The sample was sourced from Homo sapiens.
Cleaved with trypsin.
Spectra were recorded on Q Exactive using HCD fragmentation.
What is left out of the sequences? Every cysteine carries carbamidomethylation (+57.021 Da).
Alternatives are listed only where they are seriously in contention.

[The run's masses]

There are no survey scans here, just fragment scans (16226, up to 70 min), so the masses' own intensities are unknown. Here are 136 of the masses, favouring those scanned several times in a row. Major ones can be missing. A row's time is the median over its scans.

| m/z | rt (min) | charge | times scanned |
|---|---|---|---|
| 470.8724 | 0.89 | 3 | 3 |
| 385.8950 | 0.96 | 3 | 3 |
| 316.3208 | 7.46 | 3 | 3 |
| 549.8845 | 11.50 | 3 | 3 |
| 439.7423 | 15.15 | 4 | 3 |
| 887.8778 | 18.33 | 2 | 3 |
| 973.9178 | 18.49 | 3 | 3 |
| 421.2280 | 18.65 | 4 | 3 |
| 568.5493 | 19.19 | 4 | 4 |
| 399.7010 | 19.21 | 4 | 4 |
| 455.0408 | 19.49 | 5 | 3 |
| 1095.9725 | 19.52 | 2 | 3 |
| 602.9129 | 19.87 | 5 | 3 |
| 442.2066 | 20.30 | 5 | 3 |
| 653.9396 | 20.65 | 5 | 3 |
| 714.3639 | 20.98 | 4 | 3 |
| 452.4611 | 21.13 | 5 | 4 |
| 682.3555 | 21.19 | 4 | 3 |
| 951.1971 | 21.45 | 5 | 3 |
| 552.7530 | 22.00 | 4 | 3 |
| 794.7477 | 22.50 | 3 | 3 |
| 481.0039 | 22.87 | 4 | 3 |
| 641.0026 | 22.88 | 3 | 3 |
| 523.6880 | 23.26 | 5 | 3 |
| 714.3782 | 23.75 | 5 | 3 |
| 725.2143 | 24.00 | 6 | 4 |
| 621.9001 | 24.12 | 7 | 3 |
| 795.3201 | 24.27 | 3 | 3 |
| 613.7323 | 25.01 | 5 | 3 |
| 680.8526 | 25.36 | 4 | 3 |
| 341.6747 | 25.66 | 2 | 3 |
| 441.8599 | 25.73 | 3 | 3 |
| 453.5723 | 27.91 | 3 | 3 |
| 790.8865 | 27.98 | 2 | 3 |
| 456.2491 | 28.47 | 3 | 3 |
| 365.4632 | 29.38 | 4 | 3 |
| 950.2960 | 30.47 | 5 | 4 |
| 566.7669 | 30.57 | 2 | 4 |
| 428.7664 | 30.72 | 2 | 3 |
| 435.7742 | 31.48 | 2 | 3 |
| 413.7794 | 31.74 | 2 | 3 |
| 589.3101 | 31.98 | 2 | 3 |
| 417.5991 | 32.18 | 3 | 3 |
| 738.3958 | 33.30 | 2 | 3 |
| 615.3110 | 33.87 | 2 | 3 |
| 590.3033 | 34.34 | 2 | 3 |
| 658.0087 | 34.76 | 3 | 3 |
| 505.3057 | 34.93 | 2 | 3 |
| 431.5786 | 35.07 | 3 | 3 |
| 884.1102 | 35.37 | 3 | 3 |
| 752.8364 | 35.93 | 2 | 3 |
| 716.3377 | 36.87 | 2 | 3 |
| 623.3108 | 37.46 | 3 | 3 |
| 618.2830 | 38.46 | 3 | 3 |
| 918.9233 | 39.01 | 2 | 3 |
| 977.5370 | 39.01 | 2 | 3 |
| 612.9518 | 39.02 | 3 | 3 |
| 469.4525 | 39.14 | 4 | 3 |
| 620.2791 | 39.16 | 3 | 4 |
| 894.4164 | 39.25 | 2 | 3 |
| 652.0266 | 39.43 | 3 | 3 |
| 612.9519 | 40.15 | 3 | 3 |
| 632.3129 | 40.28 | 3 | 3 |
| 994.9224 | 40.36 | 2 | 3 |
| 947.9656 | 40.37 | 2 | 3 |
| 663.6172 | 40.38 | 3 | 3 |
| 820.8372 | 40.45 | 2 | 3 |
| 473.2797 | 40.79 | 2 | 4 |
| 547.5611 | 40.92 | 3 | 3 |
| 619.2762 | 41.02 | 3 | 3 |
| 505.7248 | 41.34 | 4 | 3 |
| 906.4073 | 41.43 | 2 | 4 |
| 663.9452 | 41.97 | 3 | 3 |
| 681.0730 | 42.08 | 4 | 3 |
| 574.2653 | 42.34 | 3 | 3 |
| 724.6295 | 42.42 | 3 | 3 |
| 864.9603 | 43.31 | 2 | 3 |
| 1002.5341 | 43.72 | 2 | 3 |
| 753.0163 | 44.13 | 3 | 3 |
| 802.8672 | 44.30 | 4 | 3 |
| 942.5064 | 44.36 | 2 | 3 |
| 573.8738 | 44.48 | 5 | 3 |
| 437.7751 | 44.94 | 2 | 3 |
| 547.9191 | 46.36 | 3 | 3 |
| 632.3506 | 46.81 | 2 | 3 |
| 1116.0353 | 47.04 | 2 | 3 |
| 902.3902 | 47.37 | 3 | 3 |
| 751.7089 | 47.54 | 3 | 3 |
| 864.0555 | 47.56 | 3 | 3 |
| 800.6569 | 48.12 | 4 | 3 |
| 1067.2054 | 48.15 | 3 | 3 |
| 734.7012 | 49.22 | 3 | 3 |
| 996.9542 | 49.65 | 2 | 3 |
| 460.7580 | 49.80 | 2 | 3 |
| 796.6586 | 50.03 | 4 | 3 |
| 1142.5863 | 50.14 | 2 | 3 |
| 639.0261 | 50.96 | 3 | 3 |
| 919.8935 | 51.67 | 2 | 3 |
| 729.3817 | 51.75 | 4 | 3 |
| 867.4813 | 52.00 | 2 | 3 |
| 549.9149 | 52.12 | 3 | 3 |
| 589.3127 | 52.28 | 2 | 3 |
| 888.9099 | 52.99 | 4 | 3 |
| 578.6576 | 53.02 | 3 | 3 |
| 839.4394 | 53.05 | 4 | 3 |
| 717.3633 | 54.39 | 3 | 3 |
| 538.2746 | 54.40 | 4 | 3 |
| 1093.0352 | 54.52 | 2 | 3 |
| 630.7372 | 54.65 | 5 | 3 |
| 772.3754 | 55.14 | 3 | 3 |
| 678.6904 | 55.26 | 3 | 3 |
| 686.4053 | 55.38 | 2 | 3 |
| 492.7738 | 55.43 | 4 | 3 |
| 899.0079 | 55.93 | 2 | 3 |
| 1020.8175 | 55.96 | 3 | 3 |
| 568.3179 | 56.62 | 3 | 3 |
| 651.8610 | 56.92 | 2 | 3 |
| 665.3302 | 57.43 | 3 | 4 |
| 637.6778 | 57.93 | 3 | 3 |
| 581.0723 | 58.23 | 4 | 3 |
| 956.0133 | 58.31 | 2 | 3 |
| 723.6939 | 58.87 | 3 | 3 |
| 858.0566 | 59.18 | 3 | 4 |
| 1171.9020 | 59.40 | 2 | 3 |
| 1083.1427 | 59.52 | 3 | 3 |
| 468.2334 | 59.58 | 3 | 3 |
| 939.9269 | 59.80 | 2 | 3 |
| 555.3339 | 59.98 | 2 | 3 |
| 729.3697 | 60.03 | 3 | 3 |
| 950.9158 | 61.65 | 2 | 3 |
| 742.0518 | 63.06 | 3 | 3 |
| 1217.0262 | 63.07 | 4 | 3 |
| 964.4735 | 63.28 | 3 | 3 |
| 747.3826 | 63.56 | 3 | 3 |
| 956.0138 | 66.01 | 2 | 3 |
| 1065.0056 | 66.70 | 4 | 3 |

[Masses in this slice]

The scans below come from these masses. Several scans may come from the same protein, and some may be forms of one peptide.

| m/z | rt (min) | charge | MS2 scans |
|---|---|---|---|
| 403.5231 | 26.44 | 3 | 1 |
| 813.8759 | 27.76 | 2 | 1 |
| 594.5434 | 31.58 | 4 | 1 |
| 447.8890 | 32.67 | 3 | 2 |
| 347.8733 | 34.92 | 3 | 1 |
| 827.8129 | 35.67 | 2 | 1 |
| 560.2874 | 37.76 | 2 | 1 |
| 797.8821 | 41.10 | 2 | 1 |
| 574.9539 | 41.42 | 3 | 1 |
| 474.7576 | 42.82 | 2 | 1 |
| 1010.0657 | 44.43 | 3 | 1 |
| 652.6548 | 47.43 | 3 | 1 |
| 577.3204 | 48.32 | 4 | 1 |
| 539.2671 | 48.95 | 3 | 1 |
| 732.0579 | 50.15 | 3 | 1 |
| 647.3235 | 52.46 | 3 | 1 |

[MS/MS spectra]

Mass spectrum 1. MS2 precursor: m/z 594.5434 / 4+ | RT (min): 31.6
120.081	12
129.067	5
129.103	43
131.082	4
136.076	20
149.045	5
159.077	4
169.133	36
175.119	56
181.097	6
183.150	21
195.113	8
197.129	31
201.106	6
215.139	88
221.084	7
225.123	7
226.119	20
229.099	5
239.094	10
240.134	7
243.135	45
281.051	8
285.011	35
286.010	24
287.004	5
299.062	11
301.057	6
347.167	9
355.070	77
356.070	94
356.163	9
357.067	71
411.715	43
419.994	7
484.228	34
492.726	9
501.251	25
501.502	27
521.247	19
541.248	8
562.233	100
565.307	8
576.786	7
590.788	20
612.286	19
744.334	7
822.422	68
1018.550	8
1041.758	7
Best candidate: ELMPPQAGM[Oxidation]EKEPVPLQHGDR, probability 80%; ELM[Oxidation]PPQAGMEKEPVPLQHGDR, probability 10%
Protein: Deubiquitinating protein VCPIP1 (VCPIP1, Q96JH7)
Identified fragments, taking the likeliest candidate: 175.119 [y1] | 347.167 [y3] | 484.228 [y4] | 612.286 [y5] | 822.422 [y7] | 411.715 [y7++] | 1018.550 [y9] | 501.251 [y18++++] | 243.135 [b2] | 225.123 [b2-H2O] | 356.163 [b3-H2O] | 215.139 [a2] | 501.502 [y18++++ 13C]

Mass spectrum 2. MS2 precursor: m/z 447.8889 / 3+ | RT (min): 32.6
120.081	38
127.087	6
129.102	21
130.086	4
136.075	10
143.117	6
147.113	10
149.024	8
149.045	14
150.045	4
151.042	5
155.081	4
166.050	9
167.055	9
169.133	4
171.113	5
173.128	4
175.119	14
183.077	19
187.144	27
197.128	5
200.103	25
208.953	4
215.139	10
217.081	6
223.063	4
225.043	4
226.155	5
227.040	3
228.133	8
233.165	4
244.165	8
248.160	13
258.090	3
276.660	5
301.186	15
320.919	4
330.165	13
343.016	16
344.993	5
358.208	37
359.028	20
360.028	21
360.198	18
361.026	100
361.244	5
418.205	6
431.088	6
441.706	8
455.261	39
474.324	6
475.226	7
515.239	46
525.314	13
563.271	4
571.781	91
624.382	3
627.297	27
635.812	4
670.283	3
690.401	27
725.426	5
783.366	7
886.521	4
Best candidate: AQIFANTVDNAR + a sodium ion in place of a proton (+21.982 Da) (site open), probability 90%
Protein: Keratin, type I cytoskeletal 18 (KRT18, P05783) (or a close relative)
Identified fragments: 175.119 [y1] | 360.198 [y3] | 441.706 [y8++] | 515.239 [y9++] | 571.781 [y10++] | 635.812 [y11++] | 200.103 [b2] | 563.271 [y10-NH3++] | 627.297 [y11-NH3++] | 183.077 [b2-NH3] | 120.081 [imm(F)]

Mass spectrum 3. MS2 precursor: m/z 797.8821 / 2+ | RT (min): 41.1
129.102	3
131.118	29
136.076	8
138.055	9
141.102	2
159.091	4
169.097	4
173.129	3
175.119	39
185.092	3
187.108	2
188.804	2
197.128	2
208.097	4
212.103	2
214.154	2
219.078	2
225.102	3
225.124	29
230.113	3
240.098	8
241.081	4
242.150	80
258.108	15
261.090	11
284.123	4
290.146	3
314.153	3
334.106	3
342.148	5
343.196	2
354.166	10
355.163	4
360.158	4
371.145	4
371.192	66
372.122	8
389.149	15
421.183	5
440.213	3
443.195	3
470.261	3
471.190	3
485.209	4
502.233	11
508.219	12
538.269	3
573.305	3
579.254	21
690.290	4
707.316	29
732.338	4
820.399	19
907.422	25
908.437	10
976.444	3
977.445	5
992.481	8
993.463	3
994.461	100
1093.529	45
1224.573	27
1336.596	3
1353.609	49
Best candidate: LQEMVSSIQASMDR, probability 99%
Protein: Deubiquitinating protein VCPIP1 (VCPIP1, Q96JH7)
Identified fragments: 175.119 [y1] | 290.146 [y2] | 421.183 [y3] | 508.219 [y4] | 579.254 [y5] | 707.316 [y6] | 820.399 [y7] | 907.422 [y8] | 994.461 [y9] | 1093.529 [y10] | 1224.573 [y11] | 1353.609 [y12] | 242.150 [b2] | 371.192 [b3] | 502.233 [b4] | 690.290 [y6-NH3] | 976.444 [y9-H2O] | 977.445 [y9-NH3] | 538.269 [y10-H2O++] | 1336.596 [y12-NH3] | 732.338 [y13-H2O++] | 225.124 [b2-NH3] | 354.166 [b3-NH3] | 485.209 [b4-NH3] | 214.154 [a2] | 343.196 [a3] | 169.097 [int VS-H2O] | 187.108 [int VS] | 219.078 [int SM] | 230.113 [int QE-CO] | 240.098 [int QE-H2O] | 258.108 [int QE] | 261.090 [int EM] | 334.106 [int SMD] | 342.148 [int EMV-H2O] | 360.158 [int EMV] | 389.149 [int QEM]

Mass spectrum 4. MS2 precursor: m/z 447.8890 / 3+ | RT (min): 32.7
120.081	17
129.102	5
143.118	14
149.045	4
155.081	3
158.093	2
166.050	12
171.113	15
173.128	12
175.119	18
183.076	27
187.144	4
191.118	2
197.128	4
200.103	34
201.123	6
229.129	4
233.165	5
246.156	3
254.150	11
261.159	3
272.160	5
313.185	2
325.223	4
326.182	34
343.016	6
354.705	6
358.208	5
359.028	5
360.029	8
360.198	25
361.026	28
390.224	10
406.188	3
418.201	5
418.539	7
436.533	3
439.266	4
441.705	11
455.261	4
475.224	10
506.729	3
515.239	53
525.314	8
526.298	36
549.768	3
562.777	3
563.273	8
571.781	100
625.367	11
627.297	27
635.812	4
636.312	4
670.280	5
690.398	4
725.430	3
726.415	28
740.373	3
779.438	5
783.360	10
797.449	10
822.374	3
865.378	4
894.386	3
The same precursor as scan 2 and at about the same time. The peaks in common include that scan's b2, y1, y3, y8++, y9++, y10++ and y11++.
Best candidate: AQIFANTVDNAR, carrying a sodium ion in place of a proton (+21.982 Da) at an undetermined site, probability 90%
Protein: Keratin, type I cytoskeletal 18 (KRT18, P05783) (or a close relative)
Identified fragments: 175.119 [y1] | 246.156 [y2] | 360.198 [y3] | 406.188 [y7++] | 441.705 [y8++] | 515.239 [y9++] | 571.781 [y10++] | 635.812 [y11++] | 200.103 [b2] | 313.185 [b3] | 158.093 [y1-NH3] | 229.129 [y2-NH3] | 865.378 [y8-NH3] | 506.729 [y9-NH3++] | 562.777 [y10-H2O++] | 563.273 [y10-NH3++] | 627.297 [y11-NH3++] | 183.076 [b2-NH3] | 173.128 [int TV-CO] | 201.123 [int TV] | 233.165 [int IF-CO] | 261.159 [int IF] | 120.081 [imm(F)] | 636.312 [y11++ 13C]

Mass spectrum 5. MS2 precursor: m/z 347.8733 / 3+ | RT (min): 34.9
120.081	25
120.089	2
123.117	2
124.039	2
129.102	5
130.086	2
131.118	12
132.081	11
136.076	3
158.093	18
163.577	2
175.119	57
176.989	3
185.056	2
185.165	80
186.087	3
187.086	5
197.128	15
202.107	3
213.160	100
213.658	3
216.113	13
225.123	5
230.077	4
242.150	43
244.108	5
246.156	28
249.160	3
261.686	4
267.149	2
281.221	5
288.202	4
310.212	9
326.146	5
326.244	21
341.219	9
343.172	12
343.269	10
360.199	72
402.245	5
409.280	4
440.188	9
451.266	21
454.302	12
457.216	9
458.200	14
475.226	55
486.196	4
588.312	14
Best candidate: IVLQIDNAR, probability 99%
Protein: Keratin, type I cytoskeletal 18 (KRT18, P05783) (or a close relative)
Identified fragments: 175.119 [y1] | 246.156 [y2] | 360.199 [y3] | 475.226 [y4] | 588.312 [y5] | 213.160 [b2] | 326.244 [b3] | 454.302 [b4] | 158.093 [y1-NH3] | 343.172 [y3-NH3] | 457.216 [y4-H2O] | 458.200 [y4-NH3] | 185.165 [a2] | 186.087 [int NA] | 230.077 [int DN] | 242.150 [int LQ] | 341.219 [int VLQ]

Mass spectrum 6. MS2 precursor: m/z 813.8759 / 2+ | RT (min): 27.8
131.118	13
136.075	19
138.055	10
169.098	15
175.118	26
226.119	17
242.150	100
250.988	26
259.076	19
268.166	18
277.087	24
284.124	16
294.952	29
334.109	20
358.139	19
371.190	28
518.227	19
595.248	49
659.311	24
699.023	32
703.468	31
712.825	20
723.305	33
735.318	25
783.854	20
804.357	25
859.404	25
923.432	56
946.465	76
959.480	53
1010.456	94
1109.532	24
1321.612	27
Compared with scan 3, the neutral mass is about 31.99 Da heavier. Shared peaks include scan 3's b2, b3 and y1.
Best candidate: LQEM[Oxidation]VSSIQASM[Oxidation]DR, probability 99%
Protein: Deubiquitinating protein VCPIP1 (VCPIP1, Q96JH7)
Identified fragments: 175.118 [y1] | 595.248 [y5] | 723.305 [y6] | 923.432 [y8] | 1010.456 [y9] | 1109.532 [y10] | 242.150 [b2] | 371.190 [b3] | 518.227 [b4] | 659.311 [y6-CH4SO] | 259.076 [int EM[Oxidation]-H2O] | 277.087 [int EM[Oxidation]]

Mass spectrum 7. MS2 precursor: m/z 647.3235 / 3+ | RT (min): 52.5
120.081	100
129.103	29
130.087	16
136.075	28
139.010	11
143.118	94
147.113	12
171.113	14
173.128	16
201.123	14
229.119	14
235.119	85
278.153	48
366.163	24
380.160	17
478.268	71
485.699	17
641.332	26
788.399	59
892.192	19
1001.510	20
Best candidate: GLPHMFQQGGVFYSIMK, probability 90%
Protein: Deubiquitinating protein VCPIP1 (VCPIP1, Q96JH7)
Identified fragments: 147.113 [y1] | 278.153 [y2] | 478.268 [y4] | 641.332 [y5] | 788.399 [y6] | 1001.510 [y9] | 171.113 [b2] | 129.103 [y1-H2O] | 130.087 [y1-NH3] | 143.118 [a2] | 173.128 [int SI-CO] | 201.123 [int SI] | 235.119 [int PH] | 120.081 [imm(F)] | 136.075 [imm(Y)]

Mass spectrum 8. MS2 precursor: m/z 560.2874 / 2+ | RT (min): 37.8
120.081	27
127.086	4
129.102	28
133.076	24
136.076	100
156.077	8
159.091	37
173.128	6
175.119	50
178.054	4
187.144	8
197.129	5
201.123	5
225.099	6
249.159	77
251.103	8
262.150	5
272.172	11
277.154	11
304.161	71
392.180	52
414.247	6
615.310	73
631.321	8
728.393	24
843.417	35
Best candidate: LYDLPVDER, probability 99%
Protein: Polyunsaturated fatty acid lipoxygenase ALOX15 (ALOX15, P16050)
Identified fragments: 175.119 [y1] | 304.161 [y2] | 615.310 [y5] | 728.393 [y6] | 843.417 [y7] | 277.154 [b2] | 392.180 [b3] | 249.159 [a2] | 197.129 [int PV] | 136.076 [imm(Y)]

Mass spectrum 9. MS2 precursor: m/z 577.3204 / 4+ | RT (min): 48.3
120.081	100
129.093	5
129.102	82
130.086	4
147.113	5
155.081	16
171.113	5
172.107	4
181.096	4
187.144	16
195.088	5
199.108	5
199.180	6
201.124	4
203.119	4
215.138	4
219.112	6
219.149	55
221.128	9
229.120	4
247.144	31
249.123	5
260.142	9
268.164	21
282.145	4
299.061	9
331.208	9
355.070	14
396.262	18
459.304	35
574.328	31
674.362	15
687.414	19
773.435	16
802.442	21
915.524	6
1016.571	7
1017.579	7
Best candidate: VFMKPGLPTTFATLDIDGVRK, probability 90%
Protein: Gephyrin (GPHN, Q9NQX3)
Identified fragments: 147.113 [y1] | 459.304 [y4] | 574.328 [y5] | 687.414 [y6] | 802.442 [y7] | 915.524 [y8] | 1016.571 [y9] | 247.144 [b2] | 773.435 [b7] | 129.102 [y1-H2O] | 130.086 [y1-NH3] | 219.149 [a2] | 155.081 [int PG] | 171.113 [int GL] | 181.096 [int PT-H2O] | 187.144 [int TL-CO] | 199.108 [int PT] | 201.124 [int LD-CO] | 215.138 [int TL] | 219.112 [int FA] | 221.128 [int TF-CO] | 229.120 [int LD] | 249.123 [int TF] | 260.142 [int MK] | 268.164 [int PGL] | 396.262 [int KPGL] | 120.081 [imm(F)] | 1017.579 [y9 13C]

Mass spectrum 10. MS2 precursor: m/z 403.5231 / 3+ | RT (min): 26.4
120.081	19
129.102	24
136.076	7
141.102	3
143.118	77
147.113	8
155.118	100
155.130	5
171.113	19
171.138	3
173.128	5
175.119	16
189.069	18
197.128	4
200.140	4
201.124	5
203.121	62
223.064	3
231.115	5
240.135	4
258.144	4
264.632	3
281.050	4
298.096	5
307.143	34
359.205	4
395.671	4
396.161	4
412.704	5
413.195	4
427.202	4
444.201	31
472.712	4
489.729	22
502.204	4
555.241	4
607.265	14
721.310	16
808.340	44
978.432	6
Best candidate: VMGLSNYHCK, probability 99%
Protein: Deubiquitinating protein VCPIP1 (VCPIP1, Q96JH7)
Identified fragments: 147.113 [y1] | 307.143 [y2] | 444.201 [y3] | 607.265 [y4] | 721.310 [y5] | 808.340 [y6] | 978.432 [y8] | 489.729 [y8++] | 555.241 [y9++] | 231.115 [b2] | 129.102 [y1-H2O] | 395.671 [y6-H2O++] | 396.161 [y6-NH3++] | 203.121 [a2] | 143.118 [int GL-CO] | 171.113 [int GL] | 173.128 [int LS-CO] | 189.069 [int MG] | 201.124 [int LS] | 240.135 [int GLS-H2O] | 258.144 [int GLS] | 298.096 [int HC] | 502.204 [int SNYH] | 136.076 [imm(Y)]

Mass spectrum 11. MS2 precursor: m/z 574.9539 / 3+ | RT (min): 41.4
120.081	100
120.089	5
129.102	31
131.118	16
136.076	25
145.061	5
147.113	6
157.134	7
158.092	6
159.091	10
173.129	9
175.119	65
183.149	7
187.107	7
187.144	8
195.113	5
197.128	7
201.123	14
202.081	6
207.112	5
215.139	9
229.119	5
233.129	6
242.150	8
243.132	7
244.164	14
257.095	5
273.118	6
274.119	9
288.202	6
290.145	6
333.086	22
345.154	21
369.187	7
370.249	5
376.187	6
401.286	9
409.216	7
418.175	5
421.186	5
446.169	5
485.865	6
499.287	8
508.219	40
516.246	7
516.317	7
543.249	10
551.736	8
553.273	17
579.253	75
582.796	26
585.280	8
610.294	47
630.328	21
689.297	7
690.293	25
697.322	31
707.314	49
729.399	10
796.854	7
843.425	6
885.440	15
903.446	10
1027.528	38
Relative to scan 3, this peptide measures about 128.09 Da heavier. The peaks in common include scan 3's y1, y2, y3, y4, y5 and y6. Moved by the same mass: scan 3's b2 to 370.249 (b3 here), b3 to 499.287 (b4 here), b4 to 630.328 (b5 here).
Best candidate: KLQEMVSSIQASMDR, probability 99%
Protein: Deubiquitinating protein VCPIP1 (VCPIP1, Q96JH7)
Identified fragments: 175.119 [y1] | 290.145 [y2] | 421.186 [y3] | 508.219 [y4] | 579.253 [y5] | 707.314 [y6] | 370.249 [b3] | 499.287 [b4] | 630.328 [b5] | 729.399 [b6] | 903.446 [b8] | 158.092 [y1-NH3] | 273.118 [y2-NH3] | 689.297 [y6-H2O] | 690.293 [y6-NH3] | 345.154 [y6-H2O++] | 885.440 [b8-H2O] | 418.175 [int QASM]

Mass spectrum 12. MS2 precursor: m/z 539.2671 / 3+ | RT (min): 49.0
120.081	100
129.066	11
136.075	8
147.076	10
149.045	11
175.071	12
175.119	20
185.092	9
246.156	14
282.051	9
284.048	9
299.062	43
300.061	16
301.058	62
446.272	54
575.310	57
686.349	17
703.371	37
Best candidate: SSTTFFELQESIAR, probability 90%
Protein: Deubiquitinating protein VCPIP1 (VCPIP1, Q96JH7)
Identified fragments: 175.119 [y1] | 246.156 [y2] | 446.272 [y4] | 575.310 [y5] | 703.371 [y6] | 175.071 [b2] | 686.349 [y6-NH3] | 147.076 [a2] | 120.081 [imm(F)]

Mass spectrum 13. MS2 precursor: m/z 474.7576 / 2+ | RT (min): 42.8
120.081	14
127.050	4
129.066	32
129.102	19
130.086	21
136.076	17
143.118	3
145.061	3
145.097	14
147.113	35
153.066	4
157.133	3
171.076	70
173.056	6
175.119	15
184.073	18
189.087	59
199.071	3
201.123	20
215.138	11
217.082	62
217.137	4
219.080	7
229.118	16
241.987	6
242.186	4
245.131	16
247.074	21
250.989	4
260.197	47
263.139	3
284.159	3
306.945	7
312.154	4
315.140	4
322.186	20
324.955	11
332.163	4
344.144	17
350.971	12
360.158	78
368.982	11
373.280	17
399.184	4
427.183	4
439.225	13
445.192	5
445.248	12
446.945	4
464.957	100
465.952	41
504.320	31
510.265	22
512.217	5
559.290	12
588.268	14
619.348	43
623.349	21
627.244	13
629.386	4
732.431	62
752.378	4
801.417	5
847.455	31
Best candidate: TDLDMLIK, probability 99%
Protein: Nucleobindin-2 (NUCB2, P80303)
Identified fragments: 147.113 [y1] | 260.197 [y2] | 373.280 [y3] | 504.320 [y4] | 619.348 [y5] | 732.431 [y6] | 847.455 [y7] | 217.082 [b2] | 445.192 [b4] | 129.102 [y1-H2O] | 130.086 [y1-NH3] | 242.186 [y2-H2O] | 199.071 [b2-H2O] | 312.154 [b3-H2O] | 427.183 [b4-H2O] | 189.087 [a2] | 344.144 [int DLD] | 360.158 [int LDM]

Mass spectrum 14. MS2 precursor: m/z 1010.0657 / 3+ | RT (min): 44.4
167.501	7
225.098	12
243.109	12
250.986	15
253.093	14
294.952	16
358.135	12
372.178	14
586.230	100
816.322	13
Best candidate: GNSVEELEEMDSQDAEMTNTTEPMDHS with an M+2 precursor, probability 55%
Protein: Deubiquitinating protein VCPIP1 (VCPIP1, Q96JH7), if the peptide is right
Identified fragments: 243.109 [y2] | 358.135 [y3] | 586.230 [y5] | 816.322 [y7] | 225.098 [y2-H2O] | 253.093 [int DH] | 372.178 [int EEL]

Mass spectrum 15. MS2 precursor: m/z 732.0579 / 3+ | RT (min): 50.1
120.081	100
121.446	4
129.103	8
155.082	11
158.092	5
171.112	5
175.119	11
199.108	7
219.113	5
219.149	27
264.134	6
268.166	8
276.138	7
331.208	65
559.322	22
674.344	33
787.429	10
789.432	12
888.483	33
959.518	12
Best candidate: VFM[Oxidation]KPGLPTTFATLDIDGVR, probability 90%
Protein: Gephyrin (GPHN, Q9NQX3)
Identified fragments: 175.119 [y1] | 331.208 [y3] | 559.322 [y5] | 674.344 [y6] | 787.429 [y7] | 888.483 [y8] | 959.518 [y9] | 789.432 [b7] | 158.092 [y1-NH3] | 219.149 [a2] | 155.082 [int PG] | 171.112 [int GL] | 199.108 [int PT] | 219.113 [int FA] | 268.166 [int PGL] | 276.138 [int M[Oxidation]K] | 120.081 [imm(F)]

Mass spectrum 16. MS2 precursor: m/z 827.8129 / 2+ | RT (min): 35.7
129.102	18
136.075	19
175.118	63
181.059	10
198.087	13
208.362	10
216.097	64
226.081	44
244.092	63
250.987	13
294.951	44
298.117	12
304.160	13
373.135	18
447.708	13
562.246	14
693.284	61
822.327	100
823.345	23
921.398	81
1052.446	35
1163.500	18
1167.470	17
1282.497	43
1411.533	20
Best candidate: NEEDDMVEMEEER, probability 99%
Protein: Nucleobindin-2 (NUCB2, P80303)
Identified fragments: 175.118 [y1] | 304.160 [y2] | 562.246 [y4] | 693.284 [y5] | 822.327 [y6] | 921.398 [y7] | 1052.446 [y8] | 1167.470 [y9] | 1282.497 [y10] | 1411.533 [y11] | 244.092 [b2] | 373.135 [b3] | 226.081 [b2-H2O] | 216.097 [a2]

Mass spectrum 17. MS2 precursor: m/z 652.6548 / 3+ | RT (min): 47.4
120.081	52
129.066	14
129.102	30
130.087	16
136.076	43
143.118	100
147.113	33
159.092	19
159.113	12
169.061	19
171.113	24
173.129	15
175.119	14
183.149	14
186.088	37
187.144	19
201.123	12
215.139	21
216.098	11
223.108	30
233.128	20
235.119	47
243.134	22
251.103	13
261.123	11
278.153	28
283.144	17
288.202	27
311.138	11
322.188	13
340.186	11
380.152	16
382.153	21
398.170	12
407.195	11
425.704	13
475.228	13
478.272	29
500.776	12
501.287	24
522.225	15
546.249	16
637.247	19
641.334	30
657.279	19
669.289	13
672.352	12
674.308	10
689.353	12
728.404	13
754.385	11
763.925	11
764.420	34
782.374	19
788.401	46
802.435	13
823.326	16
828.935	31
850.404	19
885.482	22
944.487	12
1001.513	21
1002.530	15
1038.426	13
Compared with scan 7, this peptide measures about 15.99 Da heavier. Recurring here: scan 7's b2, y1, y2, y4, y5, y6 and y9.
Best candidate: GLPHM[Oxidation]FQQGGVFYSIMK, probability 99%
Protein: Deubiquitinating protein VCPIP1 (VCPIP1, Q96JH7)
Identified fragments: 147.113 [y1] | 278.153 [y2] | 478.272 [y4] | 641.334 [y5] | 788.401 [y6] | 944.487 [y8] | 1001.513 [y9] | 171.113 [b2] | 129.102 [y1-H2O] | 130.087 [y1-NH3] | 143.118 [a2] | 382.153 [int PHM[Oxidation]] | 398.170 [int FYS] | 657.279 [int PHM[Oxidation]FQ] | 120.081 [imm(F)] | 136.076 [imm(Y)]

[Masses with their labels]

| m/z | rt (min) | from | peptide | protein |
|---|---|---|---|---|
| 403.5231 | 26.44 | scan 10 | VMGLSNYHCK | VCPIP1 |
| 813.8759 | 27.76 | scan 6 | LQEM[Oxidation]VSSIQASM[Oxidation]DR | VCPIP1 |
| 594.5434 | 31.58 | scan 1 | ELMPPQAGM[Oxidation]EKEPVPLQHGDR (site uncertain) | VCPIP1 |
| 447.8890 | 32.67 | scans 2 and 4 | AQIFANTVDNAR + a sodium ion in place of a proton (+21.982 Da) (site open) | KRT18 (or a close relative) |
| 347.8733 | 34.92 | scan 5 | IVLQIDNAR | KRT18 (or a close relative) |
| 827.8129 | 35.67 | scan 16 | NEEDDMVEMEEER | NUCB2 |
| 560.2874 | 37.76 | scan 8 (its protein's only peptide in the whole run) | LYDLPVDER | ALOX15 (rests on one peptide) |
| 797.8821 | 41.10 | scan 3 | LQEMVSSIQASMDR | VCPIP1 |
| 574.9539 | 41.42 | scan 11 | KLQEMVSSIQASMDR | VCPIP1 |
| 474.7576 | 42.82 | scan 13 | TDLDMLIK | NUCB2 |
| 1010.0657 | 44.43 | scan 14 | GNSVEELEEMDSQDAEMTNTTEPMDHS with an M+2 precursor (uncertain) | VCPIP1, if the peptide is right |
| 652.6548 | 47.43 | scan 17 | GLPHM[Oxidation]FQQGGVFYSIMK | VCPIP1 |
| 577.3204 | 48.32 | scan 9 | VFMKPGLPTTFATLDIDGVRK | GPHN |
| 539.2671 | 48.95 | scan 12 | SSTTFFELQESIAR | VCPIP1 |
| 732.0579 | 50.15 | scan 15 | VFM[Oxidation]KPGLPTTFATLDIDGVR | GPHN |
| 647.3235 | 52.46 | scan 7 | GLPHMFQQGGVFYSIMK | VCPIP1 |

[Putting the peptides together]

- Scans 1, 3, 6, 7, 10, 11, 12 and 17: 6 peptides of Deubiquitinating protein VCPIP1 (VCPIP1, Q96JH7). These scans cover residues 119-128, 793-806, 825-845, 913-929 and 1108-1122 of its 1222 residues. Scan 14 may belong here too.
- Scans 2, 4 and 5: 2 peptides of Keratin, type I cytoskeletal 18 (KRT18, P05783). These scans cover residues 138-158 of its 430 residues. 1 of the peptides could also come from a close relative.
- Scans 9 and 15: 2 peptides of Gephyrin (GPHN, Q9NQX3). These scans cover residues 599-619 of its 736 residues.
- Scans 13 and 16: 2 peptides of Nucleobindin-2 (NUCB2, P80303). These scans cover residues 153-160 and 282-294 of its 420 residues.